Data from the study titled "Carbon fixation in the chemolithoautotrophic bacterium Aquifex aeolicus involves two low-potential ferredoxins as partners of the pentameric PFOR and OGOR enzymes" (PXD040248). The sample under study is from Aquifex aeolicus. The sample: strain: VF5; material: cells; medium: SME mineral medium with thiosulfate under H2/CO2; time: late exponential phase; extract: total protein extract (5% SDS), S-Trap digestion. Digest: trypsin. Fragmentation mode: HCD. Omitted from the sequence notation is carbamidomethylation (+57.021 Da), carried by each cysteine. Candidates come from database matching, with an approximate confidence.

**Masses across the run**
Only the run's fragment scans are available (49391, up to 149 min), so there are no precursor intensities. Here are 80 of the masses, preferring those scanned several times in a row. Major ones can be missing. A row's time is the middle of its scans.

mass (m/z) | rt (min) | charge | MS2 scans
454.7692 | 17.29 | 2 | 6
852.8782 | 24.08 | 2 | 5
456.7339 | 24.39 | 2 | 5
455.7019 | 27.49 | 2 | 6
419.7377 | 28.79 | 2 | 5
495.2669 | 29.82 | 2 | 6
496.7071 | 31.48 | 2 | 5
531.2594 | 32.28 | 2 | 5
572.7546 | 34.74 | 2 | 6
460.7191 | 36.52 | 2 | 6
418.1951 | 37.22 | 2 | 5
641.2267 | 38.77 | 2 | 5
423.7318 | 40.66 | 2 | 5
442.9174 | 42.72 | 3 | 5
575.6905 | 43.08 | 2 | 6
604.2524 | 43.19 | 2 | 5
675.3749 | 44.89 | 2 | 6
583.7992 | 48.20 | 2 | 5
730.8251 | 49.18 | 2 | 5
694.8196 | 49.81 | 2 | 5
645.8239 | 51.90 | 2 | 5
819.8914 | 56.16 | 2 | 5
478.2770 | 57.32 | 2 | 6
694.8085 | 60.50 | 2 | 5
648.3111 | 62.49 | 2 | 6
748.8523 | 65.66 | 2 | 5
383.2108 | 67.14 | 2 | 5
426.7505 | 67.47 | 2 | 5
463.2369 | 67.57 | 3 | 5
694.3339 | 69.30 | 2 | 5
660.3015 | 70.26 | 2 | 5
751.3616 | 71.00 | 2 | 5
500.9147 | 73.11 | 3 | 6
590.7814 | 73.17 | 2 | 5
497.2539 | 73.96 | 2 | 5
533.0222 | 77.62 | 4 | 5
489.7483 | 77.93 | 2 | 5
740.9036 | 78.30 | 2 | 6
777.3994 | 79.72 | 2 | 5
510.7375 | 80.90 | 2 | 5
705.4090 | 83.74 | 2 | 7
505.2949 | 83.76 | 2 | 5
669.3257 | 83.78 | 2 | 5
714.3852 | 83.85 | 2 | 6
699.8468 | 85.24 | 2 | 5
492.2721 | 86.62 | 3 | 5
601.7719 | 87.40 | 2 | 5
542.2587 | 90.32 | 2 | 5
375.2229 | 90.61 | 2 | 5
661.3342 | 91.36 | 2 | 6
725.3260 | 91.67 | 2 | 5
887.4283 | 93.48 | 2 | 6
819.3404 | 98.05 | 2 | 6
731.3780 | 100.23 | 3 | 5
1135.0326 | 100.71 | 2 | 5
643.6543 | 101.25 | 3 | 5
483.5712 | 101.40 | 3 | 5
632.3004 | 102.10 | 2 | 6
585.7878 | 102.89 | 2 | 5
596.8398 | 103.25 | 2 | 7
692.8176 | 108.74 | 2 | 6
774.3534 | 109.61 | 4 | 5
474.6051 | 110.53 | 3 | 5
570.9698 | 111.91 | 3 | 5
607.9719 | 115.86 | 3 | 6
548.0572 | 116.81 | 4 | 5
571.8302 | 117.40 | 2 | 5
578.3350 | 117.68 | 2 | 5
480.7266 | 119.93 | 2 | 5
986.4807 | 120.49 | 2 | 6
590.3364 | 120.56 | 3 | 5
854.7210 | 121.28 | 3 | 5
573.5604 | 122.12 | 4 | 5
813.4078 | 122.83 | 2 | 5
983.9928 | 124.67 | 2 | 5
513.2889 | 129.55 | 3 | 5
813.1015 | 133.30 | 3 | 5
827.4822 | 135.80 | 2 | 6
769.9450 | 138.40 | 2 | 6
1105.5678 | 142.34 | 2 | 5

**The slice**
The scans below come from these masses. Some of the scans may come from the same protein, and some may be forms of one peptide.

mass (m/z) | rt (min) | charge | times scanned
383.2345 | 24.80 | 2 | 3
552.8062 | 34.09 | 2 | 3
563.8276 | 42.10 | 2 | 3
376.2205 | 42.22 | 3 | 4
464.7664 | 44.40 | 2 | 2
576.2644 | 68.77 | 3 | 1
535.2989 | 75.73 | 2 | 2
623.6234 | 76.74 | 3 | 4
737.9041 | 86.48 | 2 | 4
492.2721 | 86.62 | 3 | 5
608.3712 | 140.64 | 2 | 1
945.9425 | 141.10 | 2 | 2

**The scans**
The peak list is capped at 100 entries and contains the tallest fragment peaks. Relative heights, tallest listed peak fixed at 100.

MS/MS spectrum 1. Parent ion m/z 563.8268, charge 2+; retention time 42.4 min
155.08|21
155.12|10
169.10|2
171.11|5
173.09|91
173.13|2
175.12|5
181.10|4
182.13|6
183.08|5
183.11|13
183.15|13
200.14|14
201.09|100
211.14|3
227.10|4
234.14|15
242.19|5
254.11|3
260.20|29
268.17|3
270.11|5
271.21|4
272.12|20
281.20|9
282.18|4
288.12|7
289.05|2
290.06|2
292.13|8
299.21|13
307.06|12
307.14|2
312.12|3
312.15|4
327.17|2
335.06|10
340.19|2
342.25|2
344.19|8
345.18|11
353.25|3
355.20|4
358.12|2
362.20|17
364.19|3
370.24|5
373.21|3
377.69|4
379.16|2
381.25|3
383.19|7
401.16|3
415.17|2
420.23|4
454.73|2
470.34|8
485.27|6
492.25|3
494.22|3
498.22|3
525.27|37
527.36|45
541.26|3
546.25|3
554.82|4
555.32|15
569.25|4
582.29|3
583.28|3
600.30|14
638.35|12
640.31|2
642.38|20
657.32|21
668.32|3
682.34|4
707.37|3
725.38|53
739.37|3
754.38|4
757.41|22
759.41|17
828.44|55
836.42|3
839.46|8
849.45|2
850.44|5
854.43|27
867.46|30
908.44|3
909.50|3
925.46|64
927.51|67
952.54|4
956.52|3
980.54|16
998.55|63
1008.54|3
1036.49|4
Interpreted peaks: y_2+ (260.20), y_4+ (470.34), y_5+ (527.36), y_6+ (642.38), y_7+ (757.41), y_8+ (828.44), y_9+ (927.51), y_10+ (998.55), b_2+ (200.14), b_3+ (299.21), b_4+ (370.24), b_5+ (485.27), b_6+ (600.30), b_7+ (657.32), b_8+ (754.38), b_8++ (377.69), b_9+ (867.46), b_10+ (980.54), y_2-H2O+ (242.19), y_9-H2O+ (909.50), b_2-H2O+ (182.13), b_2-NH3+ (183.11), b_3-H2O+ (281.20), b_3-NH3+ (282.18), b_6-H2O+ (582.29), b_6-NH3+ (583.28), b_9-H2O+ (849.45), a_3+ (271.21), a_4+ (342.25), a_9+ (839.46), a_10+ (952.54), precursor-H2O++ (554.82), precursor-NH3++ (555.32), internal GP (155.08), internal AV (171.11), internal PI-CO (183.15), internal PI (211.14), internal GPI (268.17), internal DGP (270.11), internal GPIL (381.25), internal DGPI (383.19)
Best match: KAVADDGPILK
Estimated confidence: 0.99
Other possibilities: none
From: Large ribosomal subunit protein uL22 (rplV, O66436)
Probable co-eluting peptide: AEAESLYQSK [z=2] - b_2+ (201.09), y_2+ (234.14), b_3+ (272.12), y_3+ (362.20), y_4+ (525.27), y_5+ (638.35), y_6+ (725.38), y_7+ (854.43), y_8+ (925.46)

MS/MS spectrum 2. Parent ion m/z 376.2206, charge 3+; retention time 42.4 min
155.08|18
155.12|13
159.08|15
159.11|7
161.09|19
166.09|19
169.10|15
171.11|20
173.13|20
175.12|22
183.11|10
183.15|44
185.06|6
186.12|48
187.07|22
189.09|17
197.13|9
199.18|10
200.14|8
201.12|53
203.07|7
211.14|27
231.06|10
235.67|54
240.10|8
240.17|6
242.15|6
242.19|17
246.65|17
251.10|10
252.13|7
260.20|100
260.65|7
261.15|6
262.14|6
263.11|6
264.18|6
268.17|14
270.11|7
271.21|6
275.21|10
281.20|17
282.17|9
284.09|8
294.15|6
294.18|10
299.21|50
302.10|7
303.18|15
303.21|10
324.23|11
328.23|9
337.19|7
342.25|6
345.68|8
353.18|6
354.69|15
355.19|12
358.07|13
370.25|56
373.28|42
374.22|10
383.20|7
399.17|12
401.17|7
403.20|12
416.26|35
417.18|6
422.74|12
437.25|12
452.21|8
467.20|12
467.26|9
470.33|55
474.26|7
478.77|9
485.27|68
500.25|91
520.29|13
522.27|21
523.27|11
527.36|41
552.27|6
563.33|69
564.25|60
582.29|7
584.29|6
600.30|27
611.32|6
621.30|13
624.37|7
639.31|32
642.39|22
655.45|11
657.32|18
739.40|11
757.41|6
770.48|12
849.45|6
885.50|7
The same neutral mass as scan 1, in a different charge state and at about the same time. The peaks in common include that scan's b_5+, b_6+, b_7+, y_2+, y_4+, y_5+, y_6+ and y_7+.
Interpreted peaks: y_2+ (260.20), y_3+ (373.28), y_4+ (470.33), y_4++ (235.67), y_5+ (527.36), y_5++ (264.18), y_6+ (642.39), y_7+ (757.41), b_2+ (200.14), b_3+ (299.21), b_4+ (370.25), b_5+ (485.27), b_6+ (600.30), b_7+ (657.32), y_2-H2O+ (242.19), y_6-H2O+ (624.37), y_7-H2O+ (739.40), b_2-NH3+ (183.11), b_3-H2O+ (281.20), b_5-H2O+ (467.26), b_6-H2O+ (582.29), b_7-H2O+ (639.31), b_9-H2O+ (849.45), a_3+ (271.21), internal AVA (242.15), internal GPI (268.17), internal DGP (270.11), internal ADD (302.10), internal PIL (324.23)
Best match: KAVADDGPILK
Estimated confidence: 0.99
Other possibilities: none
From: Large ribosomal subunit protein uL22 (rplV, O66436)

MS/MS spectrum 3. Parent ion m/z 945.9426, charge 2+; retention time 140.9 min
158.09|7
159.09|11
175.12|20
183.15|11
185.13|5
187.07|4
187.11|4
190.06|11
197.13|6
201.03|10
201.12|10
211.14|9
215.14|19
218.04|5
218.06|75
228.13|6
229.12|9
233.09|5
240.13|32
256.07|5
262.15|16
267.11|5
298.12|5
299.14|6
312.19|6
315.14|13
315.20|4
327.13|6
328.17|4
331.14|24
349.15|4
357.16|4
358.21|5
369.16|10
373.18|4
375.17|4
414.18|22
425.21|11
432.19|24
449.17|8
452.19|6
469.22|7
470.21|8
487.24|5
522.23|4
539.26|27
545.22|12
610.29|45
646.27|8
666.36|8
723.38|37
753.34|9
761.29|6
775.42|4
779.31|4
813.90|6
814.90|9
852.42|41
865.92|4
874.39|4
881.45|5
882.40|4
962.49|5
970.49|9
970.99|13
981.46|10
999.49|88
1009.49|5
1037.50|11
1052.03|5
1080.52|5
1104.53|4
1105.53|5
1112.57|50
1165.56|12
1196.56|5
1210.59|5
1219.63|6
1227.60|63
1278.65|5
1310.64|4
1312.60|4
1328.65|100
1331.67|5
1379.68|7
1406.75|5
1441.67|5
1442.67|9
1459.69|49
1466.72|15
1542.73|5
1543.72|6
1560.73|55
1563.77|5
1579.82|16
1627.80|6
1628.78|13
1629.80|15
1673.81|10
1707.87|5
Interpreted peaks: y_1+ (175.12), y_2+ (262.15), y_3+ (425.21), y_4+ (539.26), y_5+ (610.29), y_6+ (723.38), y_7+ (852.42), y_8+ (999.49), y_9+ (1112.57), y_10+ (1227.60), y_11+ (1328.65), y_12+ (1459.69), y_13+ (1560.73), y_14+ (1673.81), b_2+ (218.06), b_3+ (331.14), b_4+ (432.19), b_7+ (779.31), y_1-NH3+ (158.09), y_4-NH3+ (522.23), y_11-H2O+ (1310.64), y_12-H2O+ (1441.67), y_12-NH3+ (1442.67), y_13-H2O+ (1542.73), y_13-NH3+ (1543.72), b_4-H2O+ (414.18), b_5-H2O+ (545.22), b_6-H2O+ (646.27), b_7-H2O+ (761.29), a_2+ (190.06), internal LA (185.13), internal LT-H2O (197.13), internal DI-CO (201.12), internal LT (215.14), internal DI (229.12), internal TM (233.09), internal ANY (349.15), internal CLT-H2O (357.16), internal CLT (375.17), internal TMTD (449.17)
Best match: GCLTMTDIFELANYSR
Estimated confidence: 0.99
Other possibilities: none
From: NADH-quinone oxidoreductase subunit I (nuoI, O67337)

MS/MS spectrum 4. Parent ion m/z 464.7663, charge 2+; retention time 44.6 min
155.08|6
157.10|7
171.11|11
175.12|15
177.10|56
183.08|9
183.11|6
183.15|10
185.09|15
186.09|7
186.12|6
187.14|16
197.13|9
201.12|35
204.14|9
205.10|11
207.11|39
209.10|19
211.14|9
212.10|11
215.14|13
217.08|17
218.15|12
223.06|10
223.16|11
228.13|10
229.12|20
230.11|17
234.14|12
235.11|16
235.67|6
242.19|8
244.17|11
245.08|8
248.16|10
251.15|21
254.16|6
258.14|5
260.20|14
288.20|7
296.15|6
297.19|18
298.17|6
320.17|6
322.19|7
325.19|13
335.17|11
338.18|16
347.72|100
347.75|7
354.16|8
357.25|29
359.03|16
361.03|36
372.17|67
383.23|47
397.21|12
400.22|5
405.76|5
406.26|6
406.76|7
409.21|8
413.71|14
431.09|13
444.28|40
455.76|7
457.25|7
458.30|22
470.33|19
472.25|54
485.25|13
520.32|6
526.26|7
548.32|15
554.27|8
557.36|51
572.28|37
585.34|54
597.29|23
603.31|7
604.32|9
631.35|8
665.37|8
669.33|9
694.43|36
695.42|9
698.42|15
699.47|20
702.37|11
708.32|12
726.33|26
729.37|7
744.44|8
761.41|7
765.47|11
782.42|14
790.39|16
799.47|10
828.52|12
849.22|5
Interpreted peaks: y_2+ (260.20), y_3+ (357.25), y_4+ (444.28), y_5+ (557.36), y_6+ (694.43), y_6++ (347.72), y_7+ (765.47), y_7++ (383.23), b_2+ (235.11), b_3+ (372.17), b_4+ (485.25), b_5+ (572.28), b_6+ (669.33), b_6++ (335.17), b_7+ (782.42), y_2-H2O+ (242.19), b_3-H2O+ (354.16), b_5-H2O+ (554.27), a_2+ (207.11), a_4+ (457.25), precursor-H2O++ (455.76), internal ISP (298.17), internal HIS-H2O (320.17), internal AHI (322.19), internal HIS (338.18)
Best match: YAHISPLK
Estimated confidence: 0.99
Other possibilities: none
From: Large ribosomal subunit protein uL22 (rplV, O66436)

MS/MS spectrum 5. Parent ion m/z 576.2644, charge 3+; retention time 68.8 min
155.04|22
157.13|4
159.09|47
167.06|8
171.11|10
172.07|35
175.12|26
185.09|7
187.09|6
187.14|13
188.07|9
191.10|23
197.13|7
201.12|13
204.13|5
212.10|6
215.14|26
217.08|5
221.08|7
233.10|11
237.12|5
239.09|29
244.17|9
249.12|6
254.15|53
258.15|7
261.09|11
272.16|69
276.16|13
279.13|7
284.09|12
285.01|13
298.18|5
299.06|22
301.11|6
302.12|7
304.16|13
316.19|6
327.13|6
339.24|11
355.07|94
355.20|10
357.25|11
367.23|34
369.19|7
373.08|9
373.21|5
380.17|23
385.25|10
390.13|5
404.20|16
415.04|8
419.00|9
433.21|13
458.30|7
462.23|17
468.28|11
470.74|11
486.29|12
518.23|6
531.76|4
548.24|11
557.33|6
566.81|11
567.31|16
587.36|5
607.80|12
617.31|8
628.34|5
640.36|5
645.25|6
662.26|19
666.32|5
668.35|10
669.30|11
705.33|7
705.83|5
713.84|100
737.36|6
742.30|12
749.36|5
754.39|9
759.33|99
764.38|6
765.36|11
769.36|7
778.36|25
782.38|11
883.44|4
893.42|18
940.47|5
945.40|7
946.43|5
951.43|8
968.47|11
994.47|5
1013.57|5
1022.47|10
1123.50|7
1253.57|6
Interpreted peaks: y_1+ (175.12), y_2+ (304.16), y_3+ (433.21), y_4+ (548.24), y_5+ (662.26), y_6+ (759.33), y_6++ (380.17), y_7+ (945.40), y_9++ (607.80), y_11++ (713.84), y_12++ (778.36), b_2+ (172.07), b_3+ (301.11), b_6+ (669.30), b_7+ (782.38), b_8+ (968.47), y_5-NH3+ (645.25), y_6-NH3+ (742.30), y_11-NH3++ (705.33), y_12-H2O++ (769.36), b_2-NH3+ (155.04), b_3-NH3+ (284.09), b_7-H2O+ (764.38), b_7-NH3+ (765.36), b_8-NH3+ (951.43), a_8+ (940.47), internal PND (327.13), internal PDR (369.19), internal PDRIW (668.35), Imm-W (159.09)
Best match: GNEPDRIWPNDEER
Estimated confidence: 0.99
Other possibilities: none
From: NADH-quinone oxidoreductase subunit I (nuoI, O67337)

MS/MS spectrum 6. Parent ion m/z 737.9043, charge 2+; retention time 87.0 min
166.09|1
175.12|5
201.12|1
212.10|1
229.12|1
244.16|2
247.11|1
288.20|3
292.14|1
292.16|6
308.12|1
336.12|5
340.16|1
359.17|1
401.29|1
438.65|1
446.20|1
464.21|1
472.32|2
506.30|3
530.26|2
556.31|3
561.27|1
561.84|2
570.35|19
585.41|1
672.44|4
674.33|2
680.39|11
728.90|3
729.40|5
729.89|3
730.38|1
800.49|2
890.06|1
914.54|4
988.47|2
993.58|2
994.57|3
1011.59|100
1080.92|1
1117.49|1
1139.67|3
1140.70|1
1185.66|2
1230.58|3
Interpreted peaks: y_1+ (175.12), y_2+ (288.20), y_3+ (401.29), y_4+ (472.32), y_5+ (585.41), y_6+ (672.44), y_7+ (800.49), y_8+ (914.54), y_9+ (1011.59), y_9++ (506.30), y_10++ (570.35), y_12++ (680.39), b_3+ (336.12), b_4+ (464.21), b_5+ (561.27), y_9-H2O+ (993.58), y_9-NH3+ (994.57), y_10-NH3++ (561.84), b_4-H2O+ (446.20), a_3+ (308.12), precursor-H2O++ (728.90), precursor-NH3++ (729.40), internal SI (201.12), internal PN (212.10), internal YK (292.16), internal PNQ (340.16)
Best match: DGYKPNQSIAILR
Estimated confidence: 0.99
Other possibilities: none
From: Large ribosomal subunit protein uL22 (rplV, O66436)

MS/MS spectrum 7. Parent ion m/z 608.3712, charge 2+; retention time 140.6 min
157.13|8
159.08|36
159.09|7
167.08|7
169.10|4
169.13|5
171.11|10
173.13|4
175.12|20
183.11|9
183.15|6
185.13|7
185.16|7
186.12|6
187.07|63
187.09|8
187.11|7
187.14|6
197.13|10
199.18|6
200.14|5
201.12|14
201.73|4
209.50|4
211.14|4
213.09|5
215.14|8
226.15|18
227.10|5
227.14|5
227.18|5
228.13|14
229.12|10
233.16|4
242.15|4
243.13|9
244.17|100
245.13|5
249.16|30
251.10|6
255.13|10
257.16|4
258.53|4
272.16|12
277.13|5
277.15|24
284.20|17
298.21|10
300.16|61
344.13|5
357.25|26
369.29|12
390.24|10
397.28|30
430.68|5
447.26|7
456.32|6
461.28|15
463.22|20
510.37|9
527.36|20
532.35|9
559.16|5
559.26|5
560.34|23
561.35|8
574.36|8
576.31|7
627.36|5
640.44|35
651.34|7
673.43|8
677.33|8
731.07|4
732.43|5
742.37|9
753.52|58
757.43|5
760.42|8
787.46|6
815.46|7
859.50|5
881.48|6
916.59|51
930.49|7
Interpreted peaks: y_2+ (244.17), y_3+ (357.25), y_4+ (456.32), y_5+ (527.36), y_6+ (640.44), y_7+ (753.52), y_8+ (916.59), b_2+ (187.07), b_3+ (300.16), b_4+ (463.22), b_5+ (576.31), b_7+ (760.42), b_8+ (859.50), y_2-H2O+ (226.15), y_2-NH3+ (227.14), a_2+ (159.08), a_3+ (272.16), a_7+ (732.43), internal AL-CO (157.13), internal AV (171.11), internal IP-CO (183.15), internal AL (185.13), internal LL-CO (199.18), internal IP (211.14), internal LL (227.18), internal LY-CO (249.16), internal LY (277.15), internal LAV (284.20), internal LLA (298.21), internal LYL (390.24), internal LLAV (397.28), internal ALYL (461.28)
Best match: DALYLLAVIPK
Estimated confidence: 0.99
Other possibilities: none
From: Large ribosomal subunit protein uL22 (rplV, O66436)

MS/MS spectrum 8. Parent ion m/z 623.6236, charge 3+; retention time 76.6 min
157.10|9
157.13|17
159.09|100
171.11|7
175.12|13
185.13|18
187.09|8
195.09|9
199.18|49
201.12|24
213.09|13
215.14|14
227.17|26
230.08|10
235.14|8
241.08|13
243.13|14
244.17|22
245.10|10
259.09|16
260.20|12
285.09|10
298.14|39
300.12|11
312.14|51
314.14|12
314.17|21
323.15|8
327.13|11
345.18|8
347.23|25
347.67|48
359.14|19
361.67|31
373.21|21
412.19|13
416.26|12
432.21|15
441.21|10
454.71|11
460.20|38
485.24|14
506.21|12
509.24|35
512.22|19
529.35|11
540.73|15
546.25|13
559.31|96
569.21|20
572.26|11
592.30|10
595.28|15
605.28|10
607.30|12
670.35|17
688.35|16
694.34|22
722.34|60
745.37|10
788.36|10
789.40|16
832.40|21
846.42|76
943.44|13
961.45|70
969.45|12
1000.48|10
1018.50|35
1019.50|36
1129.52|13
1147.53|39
Interpreted peaks: y_2+ (260.20), y_3+ (347.23), y_5+ (559.31), y_6+ (688.35), y_7+ (789.40), y_8+ (846.42), y_9+ (961.45), y_10+ (1147.53), b_4+ (323.15), b_5+ (460.20), b_6++ (312.14), b_7+ (722.34), b_7++ (361.67), b_8++ (454.71), b_9++ (512.22), b_10++ (540.73), y_6-H2O+ (670.35), y_9-H2O+ (943.44), y_10-H2O+ (1129.52), a_5+ (432.21), a_7+ (694.34), internal HG (195.09), internal SL (201.12), internal PD (213.09), internal PDS (300.12), internal WDG (359.14), Imm-W (159.09)
Best match: GAHGHYVWDGTEPDSLK
Estimated confidence: 0.99
Other possibilities: none
From: NADH-quinone oxidoreductase subunit I (nuoI, O67337)

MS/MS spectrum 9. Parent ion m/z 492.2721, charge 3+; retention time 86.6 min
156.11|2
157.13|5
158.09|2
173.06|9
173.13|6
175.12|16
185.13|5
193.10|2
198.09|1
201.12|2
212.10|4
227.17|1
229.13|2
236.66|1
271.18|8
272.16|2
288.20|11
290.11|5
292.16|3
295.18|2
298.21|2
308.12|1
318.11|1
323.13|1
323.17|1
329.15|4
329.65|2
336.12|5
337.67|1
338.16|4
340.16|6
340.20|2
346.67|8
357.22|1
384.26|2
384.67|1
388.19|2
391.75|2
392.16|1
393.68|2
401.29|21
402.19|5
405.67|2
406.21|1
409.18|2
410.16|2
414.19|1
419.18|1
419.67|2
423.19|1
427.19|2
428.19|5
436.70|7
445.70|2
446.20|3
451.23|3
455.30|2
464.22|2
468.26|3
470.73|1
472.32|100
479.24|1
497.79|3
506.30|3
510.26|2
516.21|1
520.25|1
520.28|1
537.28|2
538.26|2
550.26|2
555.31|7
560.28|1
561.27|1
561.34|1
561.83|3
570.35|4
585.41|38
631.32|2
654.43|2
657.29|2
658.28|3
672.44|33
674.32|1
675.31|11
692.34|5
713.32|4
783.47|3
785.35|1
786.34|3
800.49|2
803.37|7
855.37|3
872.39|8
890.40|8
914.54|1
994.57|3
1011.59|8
The same neutral mass as scan 6, at another charge and at about the same time. Recurring here: that scan's y_4+, y_5+, y_6+, y_7+, y_8+, y_9+, y_9++ and y_10++.
Interpreted peaks: y_1+ (175.12), y_2+ (288.20), y_3+ (401.29), y_4+ (472.32), y_4++ (236.66), y_5+ (585.41), y_6+ (672.44), y_7+ (800.49), y_8+ (914.54), y_9+ (1011.59), y_9++ (506.30), y_10++ (570.35), b_2+ (173.06), b_3+ (336.12), b_4+ (464.22), b_5+ (561.27), b_6+ (675.31), b_6++ (338.16), b_7+ (803.37), b_7++ (402.19), b_8+ (890.40), b_8++ (445.70), y_1-NH3+ (158.09), y_2-NH3+ (271.18), y_3-NH3+ (384.26), y_4-NH3+ (455.30), y_6-H2O+ (654.43), y_7-NH3+ (783.47), y_7-H2O++ (391.75), y_9-NH3+ (994.57), y_9-NH3++ (497.79), y_10-H2O++ (561.34), y_10-NH3++ (561.83), b_3-H2O+ (318.11), b_4-H2O+ (446.20), b_6-H2O+ (657.29), b_6-NH3+ (658.28), b_6-H2O++ (329.15), b_6-NH3++ (329.65), b_7-H2O+ (785.35), b_7-NH3+ (786.34), b_7-NH3++ (393.68), b_8-H2O+ (872.39), b_8-H2O++ (436.70), a_3+ (308.12), internal IA-CO (157.13), internal SI-CO (173.13), internal IA (185.13), internal SI (201.12), internal PN (212.10), internal IL (227.17), internal YK (292.16), internal IAI (298.21), internal PNQ (340.16), internal KPN (340.20), internal PNQS (427.19), internal KPNQ (468.26)
Best match: DGYKPNQSIAILR
Estimated confidence: 0.99
Other possibilities: none
From: Large ribosomal subunit protein uL22 (rplV, O66436)

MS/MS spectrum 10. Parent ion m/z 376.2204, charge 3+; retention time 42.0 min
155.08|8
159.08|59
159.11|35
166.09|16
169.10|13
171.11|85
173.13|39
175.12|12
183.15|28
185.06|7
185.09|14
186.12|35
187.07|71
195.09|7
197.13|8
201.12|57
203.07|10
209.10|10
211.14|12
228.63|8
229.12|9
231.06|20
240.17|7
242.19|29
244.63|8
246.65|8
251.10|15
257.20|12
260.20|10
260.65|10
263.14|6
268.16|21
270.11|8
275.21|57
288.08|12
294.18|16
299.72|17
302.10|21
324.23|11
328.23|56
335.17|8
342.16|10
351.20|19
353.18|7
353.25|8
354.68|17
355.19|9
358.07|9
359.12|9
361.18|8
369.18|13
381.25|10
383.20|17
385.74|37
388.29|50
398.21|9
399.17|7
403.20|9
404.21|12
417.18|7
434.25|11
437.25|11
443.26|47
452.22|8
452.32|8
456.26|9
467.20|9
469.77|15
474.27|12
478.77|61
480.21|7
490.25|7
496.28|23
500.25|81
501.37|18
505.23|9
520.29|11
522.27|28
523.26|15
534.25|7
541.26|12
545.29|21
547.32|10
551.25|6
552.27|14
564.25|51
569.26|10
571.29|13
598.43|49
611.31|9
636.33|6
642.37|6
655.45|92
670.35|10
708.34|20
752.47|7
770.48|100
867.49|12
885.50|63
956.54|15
Interpreted peaks: y_2+ (275.21), y_3+ (388.29), y_4+ (501.37), y_5+ (598.43), y_5++ (299.72), y_6+ (655.45), y_6++ (328.23), y_7+ (770.48), y_7++ (385.74), y_8+ (885.50), y_8++ (443.26), y_9+ (956.54), y_9++ (478.77), b_2+ (171.11), y_2-H2O+ (257.20), y_7-H2O+ (752.47), y_8-H2O+ (867.49), y_8-H2O++ (434.25), y_9-H2O++ (469.77), internal GPI (268.16), internal DGP (270.11), internal DDG (288.08), internal ADD (302.10), internal PIL (324.23), internal ADDG (359.12), internal GPIL (381.25), internal DGPI (383.20), internal PILK (452.32)
Best match: AVADDGPILKK
Estimated confidence: 0.99
Other possibilities: none
From: Large ribosomal subunit protein uL22 (rplV, O66436)

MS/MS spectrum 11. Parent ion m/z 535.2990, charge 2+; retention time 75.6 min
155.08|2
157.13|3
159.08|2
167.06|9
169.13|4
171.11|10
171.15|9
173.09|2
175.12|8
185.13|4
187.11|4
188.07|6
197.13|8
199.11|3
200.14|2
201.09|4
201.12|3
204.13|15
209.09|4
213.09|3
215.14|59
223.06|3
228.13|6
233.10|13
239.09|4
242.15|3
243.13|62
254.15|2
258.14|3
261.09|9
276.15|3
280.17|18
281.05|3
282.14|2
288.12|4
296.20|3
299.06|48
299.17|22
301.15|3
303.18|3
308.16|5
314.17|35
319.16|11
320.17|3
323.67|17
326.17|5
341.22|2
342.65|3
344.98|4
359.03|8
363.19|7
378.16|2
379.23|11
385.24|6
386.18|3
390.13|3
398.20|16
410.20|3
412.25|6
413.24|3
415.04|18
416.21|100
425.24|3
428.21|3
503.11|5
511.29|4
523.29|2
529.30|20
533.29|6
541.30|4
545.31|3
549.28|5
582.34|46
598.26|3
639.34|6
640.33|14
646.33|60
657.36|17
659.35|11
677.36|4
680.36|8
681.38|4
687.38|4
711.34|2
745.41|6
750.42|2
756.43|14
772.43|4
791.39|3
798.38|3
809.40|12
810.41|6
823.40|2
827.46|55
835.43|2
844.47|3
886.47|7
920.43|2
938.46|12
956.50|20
Interpreted peaks: y_2+ (204.13), y_3+ (319.16), y_4+ (416.21), y_5+ (529.30), y_6+ (657.36), y_7+ (756.43), y_8+ (827.46), y_9+ (956.50), b_2+ (243.13), b_3+ (314.17), b_4+ (413.24), b_5+ (541.30), y_2-NH3+ (187.11), y_3-H2O+ (301.15), y_4-H2O+ (398.20), y_6-NH3+ (640.33), b_5-H2O+ (523.29), a_2+ (215.14), a_4+ (385.24), internal AV (171.11), internal EA-CO (173.09), internal VQ-CO (200.14), internal EA (201.09), internal PN(+0.98) (213.09), internal VQ (228.13), internal QL (242.15), internal AVQ (299.17), internal LPN(+0.98) (326.17), internal VQL (341.22), internal AVQL (412.25), internal EAVQ (428.21)
Best match: IEAVQLPN(+0.98)GK
Estimated confidence: 0.99
Other possibilities: none
From: NADH-quinone oxidoreductase subunit I (nuoI, O67337)

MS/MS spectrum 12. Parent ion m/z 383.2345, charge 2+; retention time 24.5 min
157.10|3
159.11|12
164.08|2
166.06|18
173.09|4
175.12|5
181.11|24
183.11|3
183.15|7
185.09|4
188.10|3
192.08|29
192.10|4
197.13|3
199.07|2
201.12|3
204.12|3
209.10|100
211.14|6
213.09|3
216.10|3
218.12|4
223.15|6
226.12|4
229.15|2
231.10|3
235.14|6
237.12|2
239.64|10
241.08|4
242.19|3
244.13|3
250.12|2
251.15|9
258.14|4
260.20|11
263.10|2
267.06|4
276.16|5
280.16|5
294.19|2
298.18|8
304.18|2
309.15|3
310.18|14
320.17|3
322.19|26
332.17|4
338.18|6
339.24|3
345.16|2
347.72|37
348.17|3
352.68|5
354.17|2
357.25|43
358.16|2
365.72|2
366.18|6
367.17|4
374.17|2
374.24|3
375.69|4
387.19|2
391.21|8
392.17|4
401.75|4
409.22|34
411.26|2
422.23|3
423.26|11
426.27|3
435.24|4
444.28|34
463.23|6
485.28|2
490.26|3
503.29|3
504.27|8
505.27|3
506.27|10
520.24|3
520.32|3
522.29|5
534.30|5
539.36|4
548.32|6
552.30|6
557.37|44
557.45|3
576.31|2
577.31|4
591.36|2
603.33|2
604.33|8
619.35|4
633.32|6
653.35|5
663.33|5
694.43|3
Compared with scan 4, the neutral mass is about 163.06 Da lighter. Shared peaks include that scan's y_2+, y_3+, y_4+, y_5+, y_6+ and y_6++. Moved by the same mass: scan 4's b_3+ to 209.10 (b_2+ here), b_4+ to 322.19 (b_3+ here), b_5+ to 409.22 (b_4+ here), b_6+ to 506.27 (b_5+ here), b_7+ to 619.35 (b_6+ here).
Interpreted peaks: y_2+ (260.20), y_3+ (357.25), y_4+ (444.28), y_5+ (557.37), y_6+ (694.43), y_6++ (347.72), b_2+ (209.10), b_3+ (322.19), b_4+ (409.22), b_5+ (506.27), b_6+ (619.35), y_2-H2O+ (242.19), y_3-H2O+ (339.24), y_4-H2O+ (426.27), y_5-H2O+ (539.36), b_3-H2O+ (304.18), b_4-H2O+ (391.21), a_2+ (181.11), a_3+ (294.19), internal SP-CO (157.10), internal IS-H2O (183.11), internal PL-CO (183.15), internal SP (185.09), internal IS (201.12), internal PL (211.14), internal HI-CO (223.15), internal HI (251.15), internal ISP-H2O (280.16), internal ISP (298.18), internal HIS-H2O (320.17), internal HIS (338.18), internal ISPL (411.26), internal HISP (435.24)
Best match: AHISPLK
Estimated confidence: 0.99
Other possibilities: none
From: Large ribosomal subunit protein uL22 (rplV, O66436)

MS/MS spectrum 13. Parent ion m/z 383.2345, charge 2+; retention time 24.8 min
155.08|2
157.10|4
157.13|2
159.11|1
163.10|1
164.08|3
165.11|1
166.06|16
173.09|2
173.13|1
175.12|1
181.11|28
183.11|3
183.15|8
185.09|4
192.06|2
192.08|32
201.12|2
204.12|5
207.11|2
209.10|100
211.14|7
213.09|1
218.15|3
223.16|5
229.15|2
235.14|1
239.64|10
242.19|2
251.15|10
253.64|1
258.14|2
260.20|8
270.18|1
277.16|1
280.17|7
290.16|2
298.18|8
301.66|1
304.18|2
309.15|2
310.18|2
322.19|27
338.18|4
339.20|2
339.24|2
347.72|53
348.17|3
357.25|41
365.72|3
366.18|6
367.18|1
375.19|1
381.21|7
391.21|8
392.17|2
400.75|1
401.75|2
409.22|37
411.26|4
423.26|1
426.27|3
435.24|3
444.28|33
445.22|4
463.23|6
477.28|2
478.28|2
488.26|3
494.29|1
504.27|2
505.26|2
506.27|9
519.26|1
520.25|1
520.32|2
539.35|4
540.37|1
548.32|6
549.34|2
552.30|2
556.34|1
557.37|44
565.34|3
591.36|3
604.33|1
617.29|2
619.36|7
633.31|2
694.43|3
The same precursor as scan 12 and at about the same time. Shared peaks include scan 12's b_5+, b_6+, y_2+, y_3+, y_4+, y_5+, y_6+ and y_6++.
Interpreted peaks: y_2+ (260.20), y_3+ (357.25), y_4+ (444.28), y_5+ (557.37), y_6+ (694.43), y_6++ (347.72), b_2+ (209.10), b_3+ (322.19), b_4+ (409.22), b_5+ (506.27), b_5++ (253.64), b_6+ (619.36), y_2-H2O+ (242.19), y_3-H2O+ (339.24), y_4-H2O+ (426.27), y_5-H2O+ (539.35), y_5-H2O++ (270.18), y_6-NH3++ (339.20), b_3-H2O+ (304.18), b_4-H2O+ (391.21), b_5-H2O+ (488.26), a_2+ (181.11), a_5+ (478.28), a_6+ (591.36), internal SP-CO (157.10), internal IS-CO (173.13), internal IS-H2O (183.11), internal PL-CO (183.15), internal SP (185.09), internal IS (201.12), internal PL (211.14), internal HI-CO (223.16), internal HI (251.15), internal ISP-H2O (280.17), internal ISP (298.18), internal HIS (338.18), internal ISPL (411.26), internal HISP (435.24)
Best match: AHISPLK
Estimated confidence: 0.99
Other possibilities: none
From: Large ribosomal subunit protein uL22 (rplV, O66436)

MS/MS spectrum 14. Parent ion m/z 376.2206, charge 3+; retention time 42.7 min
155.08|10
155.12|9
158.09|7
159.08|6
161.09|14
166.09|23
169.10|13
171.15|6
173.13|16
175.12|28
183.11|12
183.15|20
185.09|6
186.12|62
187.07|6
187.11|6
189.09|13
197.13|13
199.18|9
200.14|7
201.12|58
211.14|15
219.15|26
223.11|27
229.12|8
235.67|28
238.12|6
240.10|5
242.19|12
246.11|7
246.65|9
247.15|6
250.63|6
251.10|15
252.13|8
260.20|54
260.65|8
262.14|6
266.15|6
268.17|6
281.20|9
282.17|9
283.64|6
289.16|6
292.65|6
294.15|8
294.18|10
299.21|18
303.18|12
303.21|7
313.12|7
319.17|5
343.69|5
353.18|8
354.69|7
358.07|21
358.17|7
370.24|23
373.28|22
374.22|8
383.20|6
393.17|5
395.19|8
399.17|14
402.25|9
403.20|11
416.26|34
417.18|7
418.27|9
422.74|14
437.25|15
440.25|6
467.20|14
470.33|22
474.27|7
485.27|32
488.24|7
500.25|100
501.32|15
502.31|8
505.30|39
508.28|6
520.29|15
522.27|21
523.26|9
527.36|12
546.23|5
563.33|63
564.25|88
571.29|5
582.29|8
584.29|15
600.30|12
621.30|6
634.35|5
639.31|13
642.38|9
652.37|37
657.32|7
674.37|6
Same precursor as scan 2 and at about the same time. The peaks in common include that scan's b_6+, b_7+, y_2+, y_3+, y_4+, y_4++, y_5+ and y_6+.
Interpreted peaks: y_2+ (260.20), y_3+ (373.28), y_4+ (470.33), y_4++ (235.67), y_5+ (527.36), y_6+ (642.38), b_2+ (200.14), b_3+ (299.21), b_4+ (370.24), b_5+ (485.27), b_6+ (600.30), b_7+ (657.32), y_2-H2O+ (242.19), b_2-NH3+ (183.11), b_3-H2O+ (281.20), b_6-H2O+ (582.29), b_7-H2O+ (639.31)
Best match: KAVADDGPILK
Estimated confidence: 0.99
Other possibilities: none
From: Large ribosomal subunit protein uL22 (rplV, O66436)

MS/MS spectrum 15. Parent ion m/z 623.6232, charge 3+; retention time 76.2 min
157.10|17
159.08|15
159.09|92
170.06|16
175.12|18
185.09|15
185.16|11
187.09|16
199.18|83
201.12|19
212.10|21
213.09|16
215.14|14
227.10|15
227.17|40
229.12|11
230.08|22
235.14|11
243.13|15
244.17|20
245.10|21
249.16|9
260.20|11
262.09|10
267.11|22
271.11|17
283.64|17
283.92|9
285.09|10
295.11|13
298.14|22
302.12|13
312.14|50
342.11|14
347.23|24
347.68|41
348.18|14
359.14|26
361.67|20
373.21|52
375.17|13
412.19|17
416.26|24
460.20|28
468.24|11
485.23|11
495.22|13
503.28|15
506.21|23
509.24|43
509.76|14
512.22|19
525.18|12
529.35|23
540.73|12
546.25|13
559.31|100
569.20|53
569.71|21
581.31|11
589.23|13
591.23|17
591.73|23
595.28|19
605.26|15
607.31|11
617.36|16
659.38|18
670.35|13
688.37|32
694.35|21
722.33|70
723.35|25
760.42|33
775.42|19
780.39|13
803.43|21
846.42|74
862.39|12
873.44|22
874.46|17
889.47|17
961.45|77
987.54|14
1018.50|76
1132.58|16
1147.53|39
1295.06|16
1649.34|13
Same precursor as scan 8 and at about the same time. Recurring here: that scan's b_9++, b_10++, y_2+, y_3+, y_5+, y_8+, y_9+ and y_10+.
Interpreted peaks: y_2+ (260.20), y_3+ (347.23), y_5+ (559.31), y_8+ (846.42), y_9+ (961.45), y_10+ (1147.53), b_5+ (460.20), b_6++ (312.14), b_7+ (722.33), b_7++ (361.67), b_9++ (512.22), b_10++ (540.73), y_15-NH3++ (862.39), Imm-W (159.09)
Best match: GAHGHYVWDGTEPDSLK
Estimated confidence: 0.99
Other possibilities: none
From: NADH-quinone oxidoreductase subunit I (nuoI, O67337)

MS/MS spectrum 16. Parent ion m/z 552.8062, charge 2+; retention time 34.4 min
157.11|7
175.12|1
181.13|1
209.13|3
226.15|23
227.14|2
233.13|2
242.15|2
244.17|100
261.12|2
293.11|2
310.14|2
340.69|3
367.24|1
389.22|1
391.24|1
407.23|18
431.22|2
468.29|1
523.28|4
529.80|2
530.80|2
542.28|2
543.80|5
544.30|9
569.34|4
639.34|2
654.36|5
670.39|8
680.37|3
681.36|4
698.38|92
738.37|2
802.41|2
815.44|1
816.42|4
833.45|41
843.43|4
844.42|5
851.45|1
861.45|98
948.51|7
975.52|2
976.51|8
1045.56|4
Interpreted peaks: y_2+ (244.17), y_3+ (407.23), y_6+ (738.37), y_7+ (851.45), y_8+ (948.51), b_3+ (367.24), b_4+ (468.29), b_5+ (569.34), b_6+ (698.38), b_7+ (861.45), b_7++ (431.22), y_2-H2O+ (226.15), y_2-NH3+ (227.14), y_3-H2O+ (389.22), y_7-H2O+ (833.45), b_6-H2O+ (680.37), b_6-NH3+ (681.36), b_6-H2O++ (340.69), b_7-H2O+ (843.43), b_7-NH3+ (844.42), a_6+ (670.39), precursor-H2O++ (543.80), precursor-NH3++ (544.30), internal YP-CO (233.13), internal YP (261.12), internal EY (293.11)
Best match: RPITTEYPK
Estimated confidence: 0.99
Other possibilities: none
From: NADH-quinone oxidoreductase subunit I (nuoI, O67337)

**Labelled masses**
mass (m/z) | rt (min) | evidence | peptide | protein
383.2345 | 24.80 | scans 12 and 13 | AHISPLK | rplV
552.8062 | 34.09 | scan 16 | RPITTEYPK | nuoI
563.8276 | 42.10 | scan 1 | KAVADDGPILK | rplV
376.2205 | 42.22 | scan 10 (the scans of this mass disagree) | AVADDGPILKK | rplV
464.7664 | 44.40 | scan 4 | YAHISPLK | rplV
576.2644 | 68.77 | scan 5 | GNEPDRIWPNDEER | nuoI
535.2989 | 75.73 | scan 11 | IEAVQLPN(+0.98)GK | nuoI
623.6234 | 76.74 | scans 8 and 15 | GAHGHYVWDGTEPDSLK | nuoI
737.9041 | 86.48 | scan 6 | DGYKPNQSIAILR | rplV
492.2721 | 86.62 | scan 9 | DGYKPNQSIAILR | rplV
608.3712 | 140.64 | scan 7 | DALYLLAVIPK | rplV
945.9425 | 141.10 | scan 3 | GCLTMTDIFELANYSR | nuoI

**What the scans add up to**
- Scans 1, 2, 4, 6, 7, 9, 10, 12, 13 and 14: 6 peptides of Large ribosomal subunit protein uL22 (rplV, O66436). These scans cover residues 13-33, 48-58 and 89-100 of its 133 residues.
- Scans 3, 5, 8, 11, 15 and 16: 5 peptides of NADH-quinone oxidoreductase subunit I (nuoI, O67337). These scans cover residues 37-45, 56-72, 105-114, 140-155 and 177-190 of its 201 residues.